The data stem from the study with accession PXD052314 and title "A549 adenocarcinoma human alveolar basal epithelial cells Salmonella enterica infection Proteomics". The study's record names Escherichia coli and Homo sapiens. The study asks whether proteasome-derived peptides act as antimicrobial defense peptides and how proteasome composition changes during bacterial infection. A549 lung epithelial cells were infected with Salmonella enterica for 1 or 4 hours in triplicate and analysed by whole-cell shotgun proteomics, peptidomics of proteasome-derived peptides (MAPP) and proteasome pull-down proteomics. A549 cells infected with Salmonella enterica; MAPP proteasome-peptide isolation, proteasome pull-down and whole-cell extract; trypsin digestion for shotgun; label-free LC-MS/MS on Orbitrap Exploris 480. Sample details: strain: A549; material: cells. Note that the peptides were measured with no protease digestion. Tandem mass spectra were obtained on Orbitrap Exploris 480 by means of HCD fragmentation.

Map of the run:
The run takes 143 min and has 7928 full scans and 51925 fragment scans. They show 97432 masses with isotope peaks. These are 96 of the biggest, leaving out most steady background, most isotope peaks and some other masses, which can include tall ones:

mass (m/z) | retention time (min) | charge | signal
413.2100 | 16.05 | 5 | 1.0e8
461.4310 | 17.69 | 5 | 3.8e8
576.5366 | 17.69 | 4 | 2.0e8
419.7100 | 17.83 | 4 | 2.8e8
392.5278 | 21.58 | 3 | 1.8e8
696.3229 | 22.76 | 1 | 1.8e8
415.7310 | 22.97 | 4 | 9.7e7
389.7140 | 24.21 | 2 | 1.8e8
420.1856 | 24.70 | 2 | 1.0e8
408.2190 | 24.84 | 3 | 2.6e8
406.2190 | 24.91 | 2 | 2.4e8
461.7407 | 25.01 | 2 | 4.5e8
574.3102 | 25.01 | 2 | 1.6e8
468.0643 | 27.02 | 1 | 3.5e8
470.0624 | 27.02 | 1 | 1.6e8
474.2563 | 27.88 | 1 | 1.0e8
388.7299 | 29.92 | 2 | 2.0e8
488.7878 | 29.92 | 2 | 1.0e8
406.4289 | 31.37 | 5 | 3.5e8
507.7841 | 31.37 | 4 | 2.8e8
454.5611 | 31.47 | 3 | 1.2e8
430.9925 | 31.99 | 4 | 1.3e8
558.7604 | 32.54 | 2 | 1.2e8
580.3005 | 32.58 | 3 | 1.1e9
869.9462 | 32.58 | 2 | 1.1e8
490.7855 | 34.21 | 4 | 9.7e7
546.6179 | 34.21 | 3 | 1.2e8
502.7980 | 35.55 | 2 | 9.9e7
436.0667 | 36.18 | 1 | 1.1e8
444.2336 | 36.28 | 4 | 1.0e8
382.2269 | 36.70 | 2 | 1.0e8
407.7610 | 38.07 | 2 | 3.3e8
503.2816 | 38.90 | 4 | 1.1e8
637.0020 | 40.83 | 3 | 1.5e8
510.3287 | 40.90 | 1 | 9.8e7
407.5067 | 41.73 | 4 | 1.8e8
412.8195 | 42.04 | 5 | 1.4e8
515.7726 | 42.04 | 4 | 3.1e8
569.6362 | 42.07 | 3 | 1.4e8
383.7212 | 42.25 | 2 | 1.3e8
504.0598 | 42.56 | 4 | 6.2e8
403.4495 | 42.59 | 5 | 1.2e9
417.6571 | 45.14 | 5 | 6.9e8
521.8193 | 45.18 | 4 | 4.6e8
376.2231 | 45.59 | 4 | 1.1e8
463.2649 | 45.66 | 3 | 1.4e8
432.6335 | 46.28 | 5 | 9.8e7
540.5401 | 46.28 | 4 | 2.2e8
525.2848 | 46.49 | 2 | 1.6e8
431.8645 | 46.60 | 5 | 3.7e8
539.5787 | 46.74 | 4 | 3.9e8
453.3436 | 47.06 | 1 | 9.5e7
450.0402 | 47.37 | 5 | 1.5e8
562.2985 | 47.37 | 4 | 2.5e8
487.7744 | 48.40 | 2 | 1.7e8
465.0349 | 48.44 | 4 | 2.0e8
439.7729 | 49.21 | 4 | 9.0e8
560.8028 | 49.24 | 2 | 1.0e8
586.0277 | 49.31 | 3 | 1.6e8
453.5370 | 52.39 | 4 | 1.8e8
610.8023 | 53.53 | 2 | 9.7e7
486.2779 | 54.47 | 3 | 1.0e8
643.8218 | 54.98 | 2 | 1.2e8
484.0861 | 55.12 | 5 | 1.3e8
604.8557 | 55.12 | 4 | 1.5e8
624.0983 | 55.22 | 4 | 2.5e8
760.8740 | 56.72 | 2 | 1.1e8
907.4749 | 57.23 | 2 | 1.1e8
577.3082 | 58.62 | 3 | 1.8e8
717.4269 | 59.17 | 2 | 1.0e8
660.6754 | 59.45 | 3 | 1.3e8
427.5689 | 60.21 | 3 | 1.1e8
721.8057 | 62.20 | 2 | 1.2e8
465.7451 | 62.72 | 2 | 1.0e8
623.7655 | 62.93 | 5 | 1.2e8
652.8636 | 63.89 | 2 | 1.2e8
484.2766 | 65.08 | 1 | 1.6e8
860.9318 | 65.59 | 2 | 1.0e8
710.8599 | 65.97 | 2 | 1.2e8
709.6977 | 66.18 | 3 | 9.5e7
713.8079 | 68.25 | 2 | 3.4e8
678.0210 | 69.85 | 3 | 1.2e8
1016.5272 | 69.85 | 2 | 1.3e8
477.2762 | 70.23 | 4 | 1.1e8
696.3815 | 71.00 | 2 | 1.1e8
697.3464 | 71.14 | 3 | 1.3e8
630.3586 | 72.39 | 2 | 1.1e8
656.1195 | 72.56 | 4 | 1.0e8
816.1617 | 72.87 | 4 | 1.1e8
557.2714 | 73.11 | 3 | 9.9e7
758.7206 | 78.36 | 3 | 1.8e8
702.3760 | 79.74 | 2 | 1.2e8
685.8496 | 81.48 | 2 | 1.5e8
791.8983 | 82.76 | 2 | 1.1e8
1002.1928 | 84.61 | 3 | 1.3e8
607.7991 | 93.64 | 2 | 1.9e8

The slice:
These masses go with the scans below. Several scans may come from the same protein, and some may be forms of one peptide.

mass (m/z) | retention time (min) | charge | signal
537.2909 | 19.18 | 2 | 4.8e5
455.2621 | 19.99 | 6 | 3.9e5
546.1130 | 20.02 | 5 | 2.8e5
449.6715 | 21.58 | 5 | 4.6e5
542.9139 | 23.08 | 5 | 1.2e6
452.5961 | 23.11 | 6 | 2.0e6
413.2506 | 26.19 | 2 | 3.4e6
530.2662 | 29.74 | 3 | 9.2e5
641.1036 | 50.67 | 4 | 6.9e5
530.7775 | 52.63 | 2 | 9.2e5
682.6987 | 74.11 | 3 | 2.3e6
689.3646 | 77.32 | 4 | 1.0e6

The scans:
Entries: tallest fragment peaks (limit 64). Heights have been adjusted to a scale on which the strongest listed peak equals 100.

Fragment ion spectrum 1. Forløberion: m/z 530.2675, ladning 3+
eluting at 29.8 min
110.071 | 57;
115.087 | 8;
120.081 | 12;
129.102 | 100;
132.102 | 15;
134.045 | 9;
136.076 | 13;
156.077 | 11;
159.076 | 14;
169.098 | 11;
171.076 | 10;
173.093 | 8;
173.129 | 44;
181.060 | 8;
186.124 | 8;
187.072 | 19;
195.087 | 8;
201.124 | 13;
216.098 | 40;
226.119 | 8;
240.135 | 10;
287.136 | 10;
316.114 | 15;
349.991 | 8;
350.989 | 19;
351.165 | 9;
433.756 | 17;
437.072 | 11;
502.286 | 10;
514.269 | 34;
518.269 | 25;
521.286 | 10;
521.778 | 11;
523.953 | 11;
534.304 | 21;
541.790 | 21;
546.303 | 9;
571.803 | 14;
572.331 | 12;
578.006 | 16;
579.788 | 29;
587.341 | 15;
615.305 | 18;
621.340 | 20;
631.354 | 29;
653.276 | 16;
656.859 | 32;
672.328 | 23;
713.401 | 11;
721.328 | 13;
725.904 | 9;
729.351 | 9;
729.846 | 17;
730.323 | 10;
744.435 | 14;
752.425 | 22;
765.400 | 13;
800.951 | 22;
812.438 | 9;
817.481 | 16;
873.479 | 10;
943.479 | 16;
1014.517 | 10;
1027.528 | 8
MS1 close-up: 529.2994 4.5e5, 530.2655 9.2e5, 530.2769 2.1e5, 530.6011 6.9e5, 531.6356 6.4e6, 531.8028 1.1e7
Interpreted peaks: 132.102 [y1 +L] | 216.098 [b2 +SQ] | 287.136 [b3 +A] | 1027.528 [b10] | 514.269 [b10 2+] | 579.788 [b11 2+ +M] | 615.305 [b12 2+ +A] | 672.328 [b13 2+ +N] | 729.351 [b14 2+ +N]
Top candidate: SQAEKNRAAAMANNL (near certain)
Source protein: RNA-binding protein 39 (RBM39, Q14498)

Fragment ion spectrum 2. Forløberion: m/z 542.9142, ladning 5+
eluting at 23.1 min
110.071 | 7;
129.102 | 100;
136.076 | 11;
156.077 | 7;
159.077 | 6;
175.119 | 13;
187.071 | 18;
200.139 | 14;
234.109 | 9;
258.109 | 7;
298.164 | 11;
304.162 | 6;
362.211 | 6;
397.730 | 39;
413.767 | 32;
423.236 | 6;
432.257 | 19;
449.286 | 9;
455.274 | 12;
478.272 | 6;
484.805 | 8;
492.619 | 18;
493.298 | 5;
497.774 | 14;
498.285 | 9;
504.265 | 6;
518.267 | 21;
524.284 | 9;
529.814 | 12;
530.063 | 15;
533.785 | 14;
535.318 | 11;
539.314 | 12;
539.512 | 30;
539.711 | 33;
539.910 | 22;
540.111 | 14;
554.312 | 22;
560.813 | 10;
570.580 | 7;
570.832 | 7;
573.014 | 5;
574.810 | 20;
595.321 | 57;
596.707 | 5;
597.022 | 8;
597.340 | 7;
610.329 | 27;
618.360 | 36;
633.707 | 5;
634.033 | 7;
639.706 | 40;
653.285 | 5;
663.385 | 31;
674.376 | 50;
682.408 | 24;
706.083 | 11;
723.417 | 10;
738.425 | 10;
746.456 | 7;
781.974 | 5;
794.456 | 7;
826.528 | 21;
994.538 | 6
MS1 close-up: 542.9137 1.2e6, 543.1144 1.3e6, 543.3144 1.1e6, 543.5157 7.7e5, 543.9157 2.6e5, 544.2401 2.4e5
Interpreted peaks: 175.119 [y1 +R] | 304.162 [y2 +E] | 432.257 [y3 +K] | 595.321 [y4 +Y] | 298.164 [y4 2+] | 723.417 [y5 +K] | 362.211 [y5 2+] | 794.456 [y6 +A] | 397.730 [y6 2+] | 994.538 [y8 +AE] | 497.774 [y8 2+] | 554.312 [y9 2+ +L] | 618.360 [y10 2+ +K] | 682.408 [y11 2+ +K] | 455.274 [y11 3+] | 746.456 [y12 2+ +K] | 781.974 [y13 2+ +A] | 518.267 [b10 2+] | 574.810 [b11 2+ +I] | 610.329 [b12 2+ +A] | 674.376 [b13 2+ +K] | 738.425 [b14 2+ +K] | 492.619 [b14 3+] | 535.318 [b15 3+ +K] | 573.014 [b16 3+ +L] | 639.706 [b18 3+ +AE] | 663.385 [b19 3+ +A] | 706.083 [b20 3+ +K] | 539.314 [p-H2O 5+] | 539.512 [p-NH3 5+] | 200.139 [int(AK)] | 110.071 [imm H] | 136.076 [imm Y] | 539.711 [p-NH3 5+ iso1] | 539.910 [p-NH3 5+ iso2] | 540.111 [p-NH3 5+ iso3]
Top candidate: (ac)-MHRRGVGAGAIAKKKLAEAKYKER (near certain)
Source protein: Vacuolar-sorting protein SNF8 (SNF8, Q96H20)

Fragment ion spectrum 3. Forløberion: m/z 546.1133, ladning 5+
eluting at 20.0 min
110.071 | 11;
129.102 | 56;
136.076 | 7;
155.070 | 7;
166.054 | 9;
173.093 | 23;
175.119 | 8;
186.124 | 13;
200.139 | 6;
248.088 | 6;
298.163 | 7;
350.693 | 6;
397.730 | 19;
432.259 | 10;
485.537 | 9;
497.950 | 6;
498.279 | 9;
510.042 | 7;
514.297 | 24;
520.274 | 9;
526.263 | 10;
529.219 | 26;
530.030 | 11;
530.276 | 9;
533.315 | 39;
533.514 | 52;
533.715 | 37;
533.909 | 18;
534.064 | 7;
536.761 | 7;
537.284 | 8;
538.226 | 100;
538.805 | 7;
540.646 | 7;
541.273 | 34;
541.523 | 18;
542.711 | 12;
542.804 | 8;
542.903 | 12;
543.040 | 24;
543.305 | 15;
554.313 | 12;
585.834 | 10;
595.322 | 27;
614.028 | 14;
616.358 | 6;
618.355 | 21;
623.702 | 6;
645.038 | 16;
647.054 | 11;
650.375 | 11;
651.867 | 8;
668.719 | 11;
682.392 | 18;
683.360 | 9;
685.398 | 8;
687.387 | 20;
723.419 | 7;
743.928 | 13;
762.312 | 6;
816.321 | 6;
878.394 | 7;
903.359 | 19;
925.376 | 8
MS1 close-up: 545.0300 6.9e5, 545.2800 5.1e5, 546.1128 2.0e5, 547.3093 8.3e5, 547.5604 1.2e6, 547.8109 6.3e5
Against scan 2, the neutral mass is about 16.00 Da heavier. Shared peaks include scan 2's y1, y3, y4, y4 2+, y5, y6 2+, y9 2+ and y10 2+. Moved by the same mass, divided by the ion's charge: scan 2's b10 2+ to 526.263, b14 3+ to 497.950, b15 3+ to 540.646, b18 3+ to 645.038, b19 3+ to 668.719.
Interpreted peaks: 175.119 [y1 +R] | 432.259 [y3 +KE] | 595.322 [y4 +Y] | 298.163 [y4 2+] | 723.419 [y5 +K] | 397.730 [y6 2+ +A] | 554.313 [y9 2+ +LAE] | 618.355 [y10 2+ +K] | 526.263 [b10 2+] | 497.950 [b14 3+] | 540.646 [b15 3+ +K] | 645.038 [b18 3+ +LAE] | 668.719 [b19 3+ +A] | 533.315 [p-CH4SO 5+] | 542.711 [p-NH3 5+] | 682.392 [p 4+] | 110.071 [imm H] | 136.076 [imm Y] | 533.514 [p-CH4SO 5+ iso1] | 533.715 [p-CH4SO 5+ iso2]
Top candidate: (ac)-M(ox)HRRGVGAGAIAKKKLAEAKYKER (very likely)
Source protein: Vacuolar-sorting protein SNF8 (SNF8, Q96H20)

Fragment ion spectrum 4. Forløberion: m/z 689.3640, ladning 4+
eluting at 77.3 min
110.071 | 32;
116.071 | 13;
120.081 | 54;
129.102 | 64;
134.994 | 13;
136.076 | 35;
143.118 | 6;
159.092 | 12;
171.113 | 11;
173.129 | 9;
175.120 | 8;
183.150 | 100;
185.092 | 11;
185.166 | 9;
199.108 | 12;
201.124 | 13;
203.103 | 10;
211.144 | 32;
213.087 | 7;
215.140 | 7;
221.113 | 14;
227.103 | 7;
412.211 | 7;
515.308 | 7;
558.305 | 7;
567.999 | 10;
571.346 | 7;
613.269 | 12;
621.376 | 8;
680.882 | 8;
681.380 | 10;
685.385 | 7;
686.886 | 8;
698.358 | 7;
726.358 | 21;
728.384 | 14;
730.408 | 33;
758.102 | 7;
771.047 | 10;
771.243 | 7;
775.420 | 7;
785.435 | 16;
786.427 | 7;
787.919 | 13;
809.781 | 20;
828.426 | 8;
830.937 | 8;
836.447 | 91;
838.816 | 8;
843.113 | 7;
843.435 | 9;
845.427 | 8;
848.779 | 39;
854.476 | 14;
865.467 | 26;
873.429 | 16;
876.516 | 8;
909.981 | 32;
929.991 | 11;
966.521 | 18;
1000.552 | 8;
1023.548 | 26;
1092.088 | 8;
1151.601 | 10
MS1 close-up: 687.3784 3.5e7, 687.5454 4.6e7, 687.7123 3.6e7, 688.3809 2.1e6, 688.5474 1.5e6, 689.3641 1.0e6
Interpreted peaks: 175.120 [y1 +R] | 515.308 [y4 +PSR] | 621.376 [y11 2+] | 686.886 [y12 2+ +M] | 730.408 [y13 2+ +S] | 787.919 [y14 2+ +D] | 836.447 [y15 2+ +P] | 909.981 [y16 2+ +F] | 966.521 [y17 2+ +L] | 1023.548 [y18 2+ +N] | 1092.088 [y19 2+ +H] | 728.384 [y19 3+] | 848.779 [y22 3+ +PTY] | 211.144 [b2 +PL] | 412.211 [b7 2+] | 183.150 [a2] | 171.113 [int(PT-CO)] | 185.092 [int(PS)] | 199.108 [int(PT)] | 213.087 [int(PD)] | 726.358 [int(PTYHNL)] | 110.071 [imm H] | 120.081 [imm F] | 136.076 [imm Y]
Top candidate: PLPTYHNLFPDSMTATQLLVPSRR (near certain)
Source protein: RNA-binding protein 39 (RBM39, Q14498)

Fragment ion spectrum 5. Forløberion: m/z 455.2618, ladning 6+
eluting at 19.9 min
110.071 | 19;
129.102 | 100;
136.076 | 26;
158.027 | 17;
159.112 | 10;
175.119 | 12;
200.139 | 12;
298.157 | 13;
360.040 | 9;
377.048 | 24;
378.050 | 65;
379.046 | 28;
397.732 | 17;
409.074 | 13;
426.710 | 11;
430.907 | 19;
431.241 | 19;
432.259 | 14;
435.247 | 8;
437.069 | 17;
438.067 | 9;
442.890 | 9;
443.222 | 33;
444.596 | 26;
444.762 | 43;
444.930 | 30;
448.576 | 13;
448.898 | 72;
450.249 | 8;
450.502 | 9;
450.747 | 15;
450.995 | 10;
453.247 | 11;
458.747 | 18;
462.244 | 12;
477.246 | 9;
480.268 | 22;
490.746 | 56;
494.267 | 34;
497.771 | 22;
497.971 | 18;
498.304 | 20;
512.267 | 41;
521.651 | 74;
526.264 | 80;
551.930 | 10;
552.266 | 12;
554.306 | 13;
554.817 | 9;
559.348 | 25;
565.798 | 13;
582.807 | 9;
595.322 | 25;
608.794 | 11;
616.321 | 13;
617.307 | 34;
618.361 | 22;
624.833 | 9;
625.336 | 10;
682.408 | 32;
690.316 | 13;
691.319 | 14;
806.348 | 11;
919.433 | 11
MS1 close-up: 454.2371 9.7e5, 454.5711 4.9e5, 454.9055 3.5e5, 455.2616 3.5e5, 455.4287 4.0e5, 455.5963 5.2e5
The same neutral mass as scan 3, at another charge and at about the same time. The peaks in common include that scan's b10 2+, y1, y3, y4, y6 2+, y9 2+ and y10 2+.
Interpreted peaks: 175.119 [y1 +R] | 432.259 [y3 +KE] | 595.322 [y4 +Y] | 397.732 [y6 2+ +AK] | 497.771 [y8 2+ +AE] | 554.306 [y9 2+ +L] | 618.361 [y10 2+ +K] | 682.408 [y11 2+ +K] | 497.971 [y12 3+ +K] | 521.651 [y13 3+ +A] | 559.348 [y14 3+ +I] | 490.746 [b9 2+] | 526.264 [b10 2+ +A] | 582.807 [b11 2+ +I] | 453.247 [y7-H2O 2+] | 444.596 [p-CH4SO 6+] | 110.071 [imm H] | 136.076 [imm Y] | 444.762 [p-CH4SO 6+ iso1] | 444.930 [p-CH4SO 6+ iso2] | 498.304 [y12 3+ iso1]
Top candidate: (ac)-M(ox)HRRGVGAGAIAKKKLAEAKYKER (near certain)
Source protein: Vacuolar-sorting protein SNF8 (SNF8, Q96H20)

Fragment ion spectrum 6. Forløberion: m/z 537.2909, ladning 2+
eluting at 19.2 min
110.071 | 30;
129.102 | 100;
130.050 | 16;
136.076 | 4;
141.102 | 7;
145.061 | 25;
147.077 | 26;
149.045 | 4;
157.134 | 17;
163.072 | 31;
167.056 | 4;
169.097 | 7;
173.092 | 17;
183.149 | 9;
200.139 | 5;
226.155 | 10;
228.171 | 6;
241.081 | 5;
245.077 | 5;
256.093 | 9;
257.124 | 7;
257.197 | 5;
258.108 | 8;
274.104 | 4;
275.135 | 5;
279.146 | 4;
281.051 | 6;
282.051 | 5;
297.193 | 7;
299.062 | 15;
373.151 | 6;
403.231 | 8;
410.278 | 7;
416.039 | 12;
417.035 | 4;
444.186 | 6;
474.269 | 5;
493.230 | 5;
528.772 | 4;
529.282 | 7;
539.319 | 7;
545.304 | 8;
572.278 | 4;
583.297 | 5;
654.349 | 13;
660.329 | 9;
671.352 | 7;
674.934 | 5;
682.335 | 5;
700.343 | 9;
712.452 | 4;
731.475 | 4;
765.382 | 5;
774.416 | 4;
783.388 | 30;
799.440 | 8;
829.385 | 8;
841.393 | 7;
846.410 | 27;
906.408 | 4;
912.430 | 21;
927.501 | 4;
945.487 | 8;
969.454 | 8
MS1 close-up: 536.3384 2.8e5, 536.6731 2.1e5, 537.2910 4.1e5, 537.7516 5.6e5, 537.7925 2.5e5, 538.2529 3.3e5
Interpreted peaks: 147.077 [y1 +Q] | 275.135 [y2 +Q] | 403.231 [y3 +K] | 474.269 [y4 +A] | 545.304 [y5 +A] | 660.329 [y6 +D] | 846.410 [y7 +W] | 945.487 [y8 +V] | 228.171 [b2 +KV] | 529.282 [b4 +WD] | 671.352 [b6 +AA] | 799.440 [b7 +K] | 927.501 [b8 +Q] | 130.050 [y1-NH3] | 257.124 [y2-H2O] | 258.108 [y2-NH3] | 829.385 [y7-NH3] | 528.772 [p-NH3 2+] | 373.151 [int(WDA)] | 444.186 [int(WDAA)]
Top candidate: KVWDAAKQQ (near certain)
Source protein: Coronin-7 (CORO7, P57737)
Further peaks fit a co-eluting peptide: APKIEDEEGS (2+, m/z 537.75): 163.072 [y2] | 169.097 [b2] | 297.193 [b3] | 410.278 [b4] | 539.319 [b5] | 654.349 [b6] | 783.388 [b7] | 906.408 [y8] | 912.430 [b8] | 969.454 [b9]

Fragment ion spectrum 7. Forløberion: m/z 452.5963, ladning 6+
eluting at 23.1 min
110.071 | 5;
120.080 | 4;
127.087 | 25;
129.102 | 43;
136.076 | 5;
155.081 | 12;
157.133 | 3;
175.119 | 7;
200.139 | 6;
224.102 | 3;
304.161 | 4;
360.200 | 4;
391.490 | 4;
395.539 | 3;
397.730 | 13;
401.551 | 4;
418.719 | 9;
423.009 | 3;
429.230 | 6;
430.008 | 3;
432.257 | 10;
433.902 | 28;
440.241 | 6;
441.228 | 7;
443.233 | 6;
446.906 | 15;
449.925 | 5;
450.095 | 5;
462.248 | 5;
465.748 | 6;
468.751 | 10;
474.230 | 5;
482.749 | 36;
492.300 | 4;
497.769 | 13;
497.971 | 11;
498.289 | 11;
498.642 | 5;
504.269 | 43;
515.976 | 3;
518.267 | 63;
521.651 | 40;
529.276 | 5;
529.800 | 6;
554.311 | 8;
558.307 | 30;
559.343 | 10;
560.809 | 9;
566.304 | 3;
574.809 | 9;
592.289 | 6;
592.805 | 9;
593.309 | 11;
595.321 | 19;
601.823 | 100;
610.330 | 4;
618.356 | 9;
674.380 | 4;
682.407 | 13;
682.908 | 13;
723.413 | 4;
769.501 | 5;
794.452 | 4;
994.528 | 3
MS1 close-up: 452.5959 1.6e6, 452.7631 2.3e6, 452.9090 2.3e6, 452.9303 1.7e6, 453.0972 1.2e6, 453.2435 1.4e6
Same neutral mass as scan 2, in a different charge state and at about the same time. Shared peaks include scan 2's y5, y6, y6 2+, y8, y8 2+, y9 2+, y10 2+ and y11 2+.
Interpreted peaks: 175.119 [y1 +R] | 304.161 [y2 +E] | 432.257 [y3 +K] | 595.321 [y4 +Y] | 723.413 [y5 +K] | 794.452 [y6 +A] | 397.730 [y6 2+] | 462.248 [y7 2+ +E] | 994.528 [y8 +A] | 497.769 [y8 2+] | 554.311 [y9 2+ +L] | 618.356 [y10 2+ +K] | 682.407 [y11 2+ +K] | 497.971 [y12 3+ +K] | 521.651 [y13 3+ +A] | 559.343 [y14 3+ +I] | 418.719 [b7 2+] | 482.749 [b9 2+ +AG] | 518.267 [b10 2+ +A] | 574.809 [b11 2+ +I] | 610.330 [b12 2+ +A] | 674.380 [b13 2+ +K] | 200.139 [int(AK)] | 110.071 [imm H] | 136.076 [imm Y] | 682.908 [y11 2+ iso1]
Top candidate: (ac)-MHRRGVGAGAIAKKKLAEAKYKER (near certain)
Source protein: Vacuolar-sorting protein SNF8 (SNF8, Q96H20)

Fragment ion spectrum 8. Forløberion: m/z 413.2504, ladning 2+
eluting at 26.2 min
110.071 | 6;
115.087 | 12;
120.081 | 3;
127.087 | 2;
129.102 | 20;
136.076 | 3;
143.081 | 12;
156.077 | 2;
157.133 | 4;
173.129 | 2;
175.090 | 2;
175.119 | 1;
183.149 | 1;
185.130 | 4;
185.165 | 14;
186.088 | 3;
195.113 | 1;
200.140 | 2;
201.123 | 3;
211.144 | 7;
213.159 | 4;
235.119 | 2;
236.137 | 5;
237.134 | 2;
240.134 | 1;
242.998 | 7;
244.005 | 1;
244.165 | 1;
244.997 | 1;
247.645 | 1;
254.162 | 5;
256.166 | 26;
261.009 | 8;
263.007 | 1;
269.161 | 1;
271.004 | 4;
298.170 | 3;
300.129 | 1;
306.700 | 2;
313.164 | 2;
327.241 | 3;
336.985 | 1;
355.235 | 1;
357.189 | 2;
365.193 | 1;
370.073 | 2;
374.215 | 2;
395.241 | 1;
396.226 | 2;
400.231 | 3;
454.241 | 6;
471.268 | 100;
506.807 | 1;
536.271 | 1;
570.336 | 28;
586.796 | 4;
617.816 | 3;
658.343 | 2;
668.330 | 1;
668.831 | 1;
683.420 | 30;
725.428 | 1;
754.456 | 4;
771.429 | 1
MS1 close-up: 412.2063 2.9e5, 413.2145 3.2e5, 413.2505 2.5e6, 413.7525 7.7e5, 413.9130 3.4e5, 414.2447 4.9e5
Interpreted peaks: 374.215 [y3 +RQA] | 471.268 [y4 +P] | 236.137 [y4 2+] | 570.336 [y5 +V] | 683.420 [y6 +L] | 754.456 [y7 +A] | 143.081 [b2 +AA] | 256.166 [b3 +L] | 355.235 [b4 +V] | 357.189 [y3-NH3] | 454.241 [y4-NH3] | 115.087 [a2] | 327.241 [a4] | 157.133 [int(AL-CO)] | 185.130 [int(AL)] | 185.165 [int(LV-CO)] | 213.159 [int(LV)] | 254.162 [int(PR)]
Top candidate: AALVPRQA (near certain)
Source protein: Coronin-7 (CORO7, P57737)

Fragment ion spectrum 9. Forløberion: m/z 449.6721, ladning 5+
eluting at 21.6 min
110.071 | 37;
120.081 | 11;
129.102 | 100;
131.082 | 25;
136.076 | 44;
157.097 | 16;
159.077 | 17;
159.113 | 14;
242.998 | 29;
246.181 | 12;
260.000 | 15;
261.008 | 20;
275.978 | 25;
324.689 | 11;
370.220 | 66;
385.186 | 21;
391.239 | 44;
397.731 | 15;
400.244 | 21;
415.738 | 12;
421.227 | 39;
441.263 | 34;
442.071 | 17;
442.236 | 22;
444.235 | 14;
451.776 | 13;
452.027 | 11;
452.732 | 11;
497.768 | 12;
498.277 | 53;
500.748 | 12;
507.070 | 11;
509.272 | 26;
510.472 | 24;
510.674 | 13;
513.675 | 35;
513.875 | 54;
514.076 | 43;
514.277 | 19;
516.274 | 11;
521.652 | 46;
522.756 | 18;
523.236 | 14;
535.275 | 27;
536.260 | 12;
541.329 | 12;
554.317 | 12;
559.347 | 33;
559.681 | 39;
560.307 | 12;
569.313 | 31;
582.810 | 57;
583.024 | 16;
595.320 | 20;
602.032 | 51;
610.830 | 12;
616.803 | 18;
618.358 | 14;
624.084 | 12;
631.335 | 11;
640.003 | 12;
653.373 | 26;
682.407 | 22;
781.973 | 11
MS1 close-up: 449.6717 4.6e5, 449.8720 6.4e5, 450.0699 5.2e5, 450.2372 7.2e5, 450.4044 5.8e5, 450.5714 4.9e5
Relative to scan 7, this peptide measures about 466.21 Da lighter. Shared peaks include scan 7's y4, y6 2+, y8 2+, y9 2+, y10 2+, y13 3+ and y14 3+.
Interpreted peaks: 595.320 [y4] | 397.731 [y6 2+ +AK] | 497.768 [y8 2+ +AE] | 554.317 [y9 2+ +L] | 618.358 [y10 2+ +K] | 781.973 [y13 2+ +AKK] | 521.652 [y13 3+] | 559.347 [y14 3+ +I] | 583.024 [y15 3+ +A] | 602.032 [y16 3+ +G] | 370.220 [b4] | 441.263 [b5 +A] | 498.277 [b6 +G] | 569.313 [b7 +A] | 682.407 [b8 +I] | 136.076 [imm Y] | 559.681 [y14 3+ iso1]
Top candidate: RGVGAGAIAKKKLAEAKYKER (near certain)
Source protein: Vacuolar-sorting protein SNF8 (SNF8, Q96H20)

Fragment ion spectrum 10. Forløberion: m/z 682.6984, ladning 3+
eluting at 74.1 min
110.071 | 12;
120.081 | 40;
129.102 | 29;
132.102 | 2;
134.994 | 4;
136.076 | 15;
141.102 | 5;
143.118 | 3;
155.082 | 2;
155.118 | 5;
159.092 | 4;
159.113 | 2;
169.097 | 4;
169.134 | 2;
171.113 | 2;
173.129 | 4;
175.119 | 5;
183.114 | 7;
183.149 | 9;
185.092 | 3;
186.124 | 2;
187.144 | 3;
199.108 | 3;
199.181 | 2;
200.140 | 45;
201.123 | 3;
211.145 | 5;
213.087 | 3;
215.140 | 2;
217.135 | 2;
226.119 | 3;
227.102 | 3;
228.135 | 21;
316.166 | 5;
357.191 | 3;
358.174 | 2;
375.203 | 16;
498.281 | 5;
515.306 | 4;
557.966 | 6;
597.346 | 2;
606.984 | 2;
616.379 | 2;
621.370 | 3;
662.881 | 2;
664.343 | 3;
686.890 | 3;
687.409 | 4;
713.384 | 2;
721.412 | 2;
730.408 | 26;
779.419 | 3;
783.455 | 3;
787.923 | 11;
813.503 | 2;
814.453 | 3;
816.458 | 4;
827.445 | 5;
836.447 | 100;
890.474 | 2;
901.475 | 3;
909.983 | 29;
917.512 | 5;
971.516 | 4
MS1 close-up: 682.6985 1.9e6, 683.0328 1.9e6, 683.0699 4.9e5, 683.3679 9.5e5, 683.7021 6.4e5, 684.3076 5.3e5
Against scan 4, the neutral mass is about 708.35 Da lighter. The peaks in common include scan 4's y1, y4, y11 2+, y12 2+, y13 2+, y14 2+, y15 2+ and y16 2+.
Interpreted peaks: 175.119 [y1 +R] | 515.306 [y4 +PSR] | 621.370 [y11 2+] | 686.890 [y12 2+ +M] | 730.408 [y13 2+ +S] | 787.923 [y14 2+ +D] | 836.447 [y15 2+ +P] | 557.966 [y15 3+] | 909.983 [y16 2+ +F] | 228.135 [b2 +NL] | 375.203 [b3 +F] | 498.281 [y4-NH3] | 597.346 [y5-NH3] | 827.445 [y15-H2O 2+] | 901.475 [y16-NH3 2+] | 357.191 [b3-H2O] | 358.174 [b3-NH3] | 200.140 [a2] | 185.092 [int(PS)] | 213.087 [int(PD)] | 120.081 [imm F]
Top candidate: NLFPDSMTATQLLVPSRR (very likely)
Source protein: RNA-binding protein 39 (RBM39, Q14498)

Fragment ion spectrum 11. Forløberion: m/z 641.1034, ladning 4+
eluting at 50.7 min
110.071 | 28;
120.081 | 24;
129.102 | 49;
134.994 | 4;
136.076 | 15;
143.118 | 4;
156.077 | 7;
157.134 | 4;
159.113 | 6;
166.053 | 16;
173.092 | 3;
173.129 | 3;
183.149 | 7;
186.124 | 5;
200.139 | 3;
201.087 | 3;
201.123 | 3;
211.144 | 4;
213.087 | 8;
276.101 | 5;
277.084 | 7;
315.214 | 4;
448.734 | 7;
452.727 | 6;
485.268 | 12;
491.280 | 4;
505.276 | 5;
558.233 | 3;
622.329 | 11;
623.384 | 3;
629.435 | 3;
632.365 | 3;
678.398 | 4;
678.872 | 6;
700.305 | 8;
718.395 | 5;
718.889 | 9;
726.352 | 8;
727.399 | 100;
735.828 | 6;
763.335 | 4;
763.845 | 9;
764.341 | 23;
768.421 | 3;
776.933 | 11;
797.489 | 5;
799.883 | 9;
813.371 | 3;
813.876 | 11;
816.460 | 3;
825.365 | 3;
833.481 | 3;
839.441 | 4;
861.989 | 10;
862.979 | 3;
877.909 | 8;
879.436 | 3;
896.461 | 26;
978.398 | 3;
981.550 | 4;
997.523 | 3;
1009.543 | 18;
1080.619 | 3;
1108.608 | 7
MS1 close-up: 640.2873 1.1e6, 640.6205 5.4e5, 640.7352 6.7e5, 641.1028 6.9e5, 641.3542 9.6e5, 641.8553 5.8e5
Interpreted peaks: 315.214 [y5 2+] | 622.329 [y11 2+] | 678.872 [y12 2+ +L] | 727.399 [y13 2+ +P] | 485.268 [y13 3+] | 776.933 [y14 2+ +V] | 833.481 [y15 2+ +I] | 861.989 [y16 2+ +G] | 726.352 [b7] | 839.441 [b8 +L] | 896.461 [b9 +G] | 448.734 [b9 2+] | 1009.543 [b10 +I] | 505.276 [b10 2+] | 1108.608 [b11 +V] | 718.395 [y13-H2O 2+] | 718.889 [y13-NH3 2+] | 768.421 [y14-NH3 2+] | 879.436 [b9-NH3] | 981.550 [a10] | 1080.619 [a11] | 183.149 [int(PL-CO)] | 211.144 [int(PL)]
Top candidate: NSDRPGVLGIVPLQGQGEDKRRVA (very likely)
Source protein: Coronin-7 (CORO7, P57737)

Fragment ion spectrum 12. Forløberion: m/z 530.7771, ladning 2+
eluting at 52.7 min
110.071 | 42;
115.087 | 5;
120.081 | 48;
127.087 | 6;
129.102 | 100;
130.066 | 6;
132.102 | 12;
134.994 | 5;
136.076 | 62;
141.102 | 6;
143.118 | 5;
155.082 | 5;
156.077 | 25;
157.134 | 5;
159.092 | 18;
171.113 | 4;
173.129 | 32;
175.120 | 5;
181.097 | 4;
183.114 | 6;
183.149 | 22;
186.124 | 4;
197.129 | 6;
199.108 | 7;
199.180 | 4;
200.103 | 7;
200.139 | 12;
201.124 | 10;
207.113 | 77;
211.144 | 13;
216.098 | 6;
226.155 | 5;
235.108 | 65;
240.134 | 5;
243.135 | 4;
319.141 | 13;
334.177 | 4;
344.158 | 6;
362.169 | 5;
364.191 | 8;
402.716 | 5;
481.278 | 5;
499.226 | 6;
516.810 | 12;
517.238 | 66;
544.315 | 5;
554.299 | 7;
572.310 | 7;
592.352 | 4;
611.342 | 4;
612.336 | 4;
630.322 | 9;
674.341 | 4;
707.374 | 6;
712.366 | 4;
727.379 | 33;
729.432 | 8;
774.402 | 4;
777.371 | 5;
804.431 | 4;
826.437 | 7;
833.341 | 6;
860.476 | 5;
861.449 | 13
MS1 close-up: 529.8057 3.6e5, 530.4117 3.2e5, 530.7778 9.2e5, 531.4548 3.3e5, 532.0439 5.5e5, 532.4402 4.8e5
Interpreted peaks: 156.077 [y1 +H] | 319.141 [y2 +Y] | 517.238 [y4 +PT] | 630.322 [y5 +L] | 727.379 [y6 +P] | 364.191 [y6 2+] | 826.437 [y7 +V] | 235.108 [b2 +AY] | 334.177 [b3 +V] | 544.315 [b5 +PL] | 499.226 [y4-H2O] | 207.113 [a2] | 171.113 [int(PT-CO)] | 181.097 [int(PT-H2O)] | 183.149 [int(PL-CO)] | 197.129 [int(VP)] | 199.108 [int(PT)] | 211.144 [int(PL)] | 344.158 [int(PTY-H2O)] | 362.169 [int(PTY)] | 572.310 [int(PLPTY)] | 110.071 [imm H] | 136.076 [imm Y]
Top candidate: AYVPLPTYH (near certain)
Source protein: RNA-binding protein 39 (RBM39, Q14498)

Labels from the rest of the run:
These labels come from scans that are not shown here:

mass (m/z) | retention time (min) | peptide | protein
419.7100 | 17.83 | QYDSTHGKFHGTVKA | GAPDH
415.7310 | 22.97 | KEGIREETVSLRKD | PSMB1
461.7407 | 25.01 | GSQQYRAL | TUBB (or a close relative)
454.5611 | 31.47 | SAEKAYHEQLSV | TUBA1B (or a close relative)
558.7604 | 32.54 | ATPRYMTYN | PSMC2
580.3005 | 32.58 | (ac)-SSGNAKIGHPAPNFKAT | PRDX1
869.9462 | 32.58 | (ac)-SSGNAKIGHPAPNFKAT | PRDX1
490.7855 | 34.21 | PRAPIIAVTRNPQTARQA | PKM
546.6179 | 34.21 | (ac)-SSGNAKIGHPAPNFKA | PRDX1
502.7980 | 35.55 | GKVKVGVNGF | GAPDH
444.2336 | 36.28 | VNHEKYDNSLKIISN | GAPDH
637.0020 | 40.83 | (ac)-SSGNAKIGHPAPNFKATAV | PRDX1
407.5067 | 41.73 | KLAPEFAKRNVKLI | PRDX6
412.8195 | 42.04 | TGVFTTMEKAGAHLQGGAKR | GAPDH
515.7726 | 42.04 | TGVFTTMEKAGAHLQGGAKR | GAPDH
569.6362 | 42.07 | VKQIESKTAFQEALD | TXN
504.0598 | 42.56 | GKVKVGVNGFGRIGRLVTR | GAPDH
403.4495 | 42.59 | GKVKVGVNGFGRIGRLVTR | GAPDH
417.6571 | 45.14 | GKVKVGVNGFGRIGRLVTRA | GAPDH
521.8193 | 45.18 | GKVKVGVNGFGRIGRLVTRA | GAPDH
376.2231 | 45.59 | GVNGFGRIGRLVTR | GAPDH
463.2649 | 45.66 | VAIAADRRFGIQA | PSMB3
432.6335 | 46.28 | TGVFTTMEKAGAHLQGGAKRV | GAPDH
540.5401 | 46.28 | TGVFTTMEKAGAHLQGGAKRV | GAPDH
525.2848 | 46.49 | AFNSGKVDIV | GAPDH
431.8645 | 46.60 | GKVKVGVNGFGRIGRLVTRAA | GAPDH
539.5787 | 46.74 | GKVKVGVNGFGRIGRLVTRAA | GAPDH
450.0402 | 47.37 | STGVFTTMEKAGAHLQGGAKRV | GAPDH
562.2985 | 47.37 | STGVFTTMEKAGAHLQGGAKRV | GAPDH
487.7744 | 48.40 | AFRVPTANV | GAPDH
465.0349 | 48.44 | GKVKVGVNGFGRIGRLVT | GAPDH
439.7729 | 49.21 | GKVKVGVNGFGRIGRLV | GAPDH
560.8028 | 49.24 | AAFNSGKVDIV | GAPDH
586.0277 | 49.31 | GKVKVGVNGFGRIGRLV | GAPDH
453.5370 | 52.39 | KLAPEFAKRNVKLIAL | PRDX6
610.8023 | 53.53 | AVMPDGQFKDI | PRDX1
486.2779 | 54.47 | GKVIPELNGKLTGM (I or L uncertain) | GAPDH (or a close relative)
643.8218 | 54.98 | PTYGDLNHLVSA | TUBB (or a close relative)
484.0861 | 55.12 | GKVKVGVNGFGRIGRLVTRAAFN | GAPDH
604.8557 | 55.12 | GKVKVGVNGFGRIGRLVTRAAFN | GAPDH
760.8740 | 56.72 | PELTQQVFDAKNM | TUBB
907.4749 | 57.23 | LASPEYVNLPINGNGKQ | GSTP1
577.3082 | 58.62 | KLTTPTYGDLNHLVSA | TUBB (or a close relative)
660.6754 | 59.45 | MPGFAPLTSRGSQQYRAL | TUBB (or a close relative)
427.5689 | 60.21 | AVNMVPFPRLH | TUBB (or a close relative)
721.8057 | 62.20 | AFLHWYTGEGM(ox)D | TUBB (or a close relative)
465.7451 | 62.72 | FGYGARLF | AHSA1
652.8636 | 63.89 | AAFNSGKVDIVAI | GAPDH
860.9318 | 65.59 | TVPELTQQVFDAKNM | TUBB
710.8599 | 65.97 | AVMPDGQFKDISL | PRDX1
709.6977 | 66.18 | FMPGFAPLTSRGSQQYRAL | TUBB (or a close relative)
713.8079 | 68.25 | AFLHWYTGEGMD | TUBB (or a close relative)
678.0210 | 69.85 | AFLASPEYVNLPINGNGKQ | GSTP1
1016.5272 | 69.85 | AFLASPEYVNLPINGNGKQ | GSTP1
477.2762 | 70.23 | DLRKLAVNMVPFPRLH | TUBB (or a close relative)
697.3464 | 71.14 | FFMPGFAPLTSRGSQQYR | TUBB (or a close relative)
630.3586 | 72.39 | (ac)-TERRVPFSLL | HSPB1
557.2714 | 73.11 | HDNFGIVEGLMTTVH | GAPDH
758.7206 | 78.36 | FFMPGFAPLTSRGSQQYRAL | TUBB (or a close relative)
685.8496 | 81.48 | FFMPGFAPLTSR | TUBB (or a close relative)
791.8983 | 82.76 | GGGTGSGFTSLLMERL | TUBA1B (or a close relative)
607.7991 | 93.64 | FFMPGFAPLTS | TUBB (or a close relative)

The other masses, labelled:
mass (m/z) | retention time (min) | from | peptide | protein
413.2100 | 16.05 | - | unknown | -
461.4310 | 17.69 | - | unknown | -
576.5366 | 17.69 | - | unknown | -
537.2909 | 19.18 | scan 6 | KVWDAAKQQ | CORO7
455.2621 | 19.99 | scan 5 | (ac)-M(ox)HRRGVGAGAIAKKKLAEAKYKER | SNF8
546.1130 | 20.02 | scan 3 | (ac)-M(ox)HRRGVGAGAIAKKKLAEAKYKER | SNF8
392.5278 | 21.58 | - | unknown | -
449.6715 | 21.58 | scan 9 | RGVGAGAIAKKKLAEAKYKER | SNF8
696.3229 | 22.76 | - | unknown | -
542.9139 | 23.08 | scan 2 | (ac)-MHRRGVGAGAIAKKKLAEAKYKER | SNF8
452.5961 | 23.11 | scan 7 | (ac)-MHRRGVGAGAIAKKKLAEAKYKER | SNF8
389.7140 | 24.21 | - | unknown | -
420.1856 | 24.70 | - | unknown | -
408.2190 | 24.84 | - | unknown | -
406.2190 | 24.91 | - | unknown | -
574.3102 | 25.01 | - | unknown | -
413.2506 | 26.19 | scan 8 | AALVPRQA | CORO7
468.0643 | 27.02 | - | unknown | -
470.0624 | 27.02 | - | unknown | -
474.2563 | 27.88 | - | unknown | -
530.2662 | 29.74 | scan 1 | SQAEKNRAAAMANNL | RBM39
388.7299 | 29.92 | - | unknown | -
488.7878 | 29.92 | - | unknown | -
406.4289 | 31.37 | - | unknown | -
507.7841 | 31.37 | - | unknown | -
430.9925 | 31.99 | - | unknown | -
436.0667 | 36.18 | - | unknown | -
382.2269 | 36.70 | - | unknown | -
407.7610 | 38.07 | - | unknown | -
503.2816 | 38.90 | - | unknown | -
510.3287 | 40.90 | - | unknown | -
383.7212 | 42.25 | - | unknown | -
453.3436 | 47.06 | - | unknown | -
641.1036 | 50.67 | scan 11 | NSDRPGVLGIVPLQGQGEDKRRVA | CORO7
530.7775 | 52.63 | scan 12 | AYVPLPTYH | RBM39
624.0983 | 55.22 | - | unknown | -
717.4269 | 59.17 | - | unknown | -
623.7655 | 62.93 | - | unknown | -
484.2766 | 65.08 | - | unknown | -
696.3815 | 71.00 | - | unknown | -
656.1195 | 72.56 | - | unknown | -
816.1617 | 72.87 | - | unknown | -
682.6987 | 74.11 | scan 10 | NLFPDSMTATQLLVPSRR | RBM39
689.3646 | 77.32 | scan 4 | PLPTYHNLFPDSMTATQLLVPSRR | RBM39
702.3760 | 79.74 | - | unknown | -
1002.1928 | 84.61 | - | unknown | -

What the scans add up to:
- Scans 1, 4, 10 and 12: 4 peptides of RNA-binding protein 39 (RBM39, Q14498). These scans cover residues 228-242 and 504-530 of its 530 residues.
- Scans 2, 3, 5, 7 and 9: 2 peptides of Vacuolar-sorting protein SNF8 (SNF8, Q96H20). These scans cover residues 1-24 of its 258 residues.
- Scans 6, 8 and 11: 3 peptides of Coronin-7 (CORO7, P57737). These scans cover residues 48-71, 151-159 and 312-319 of its 925 residues.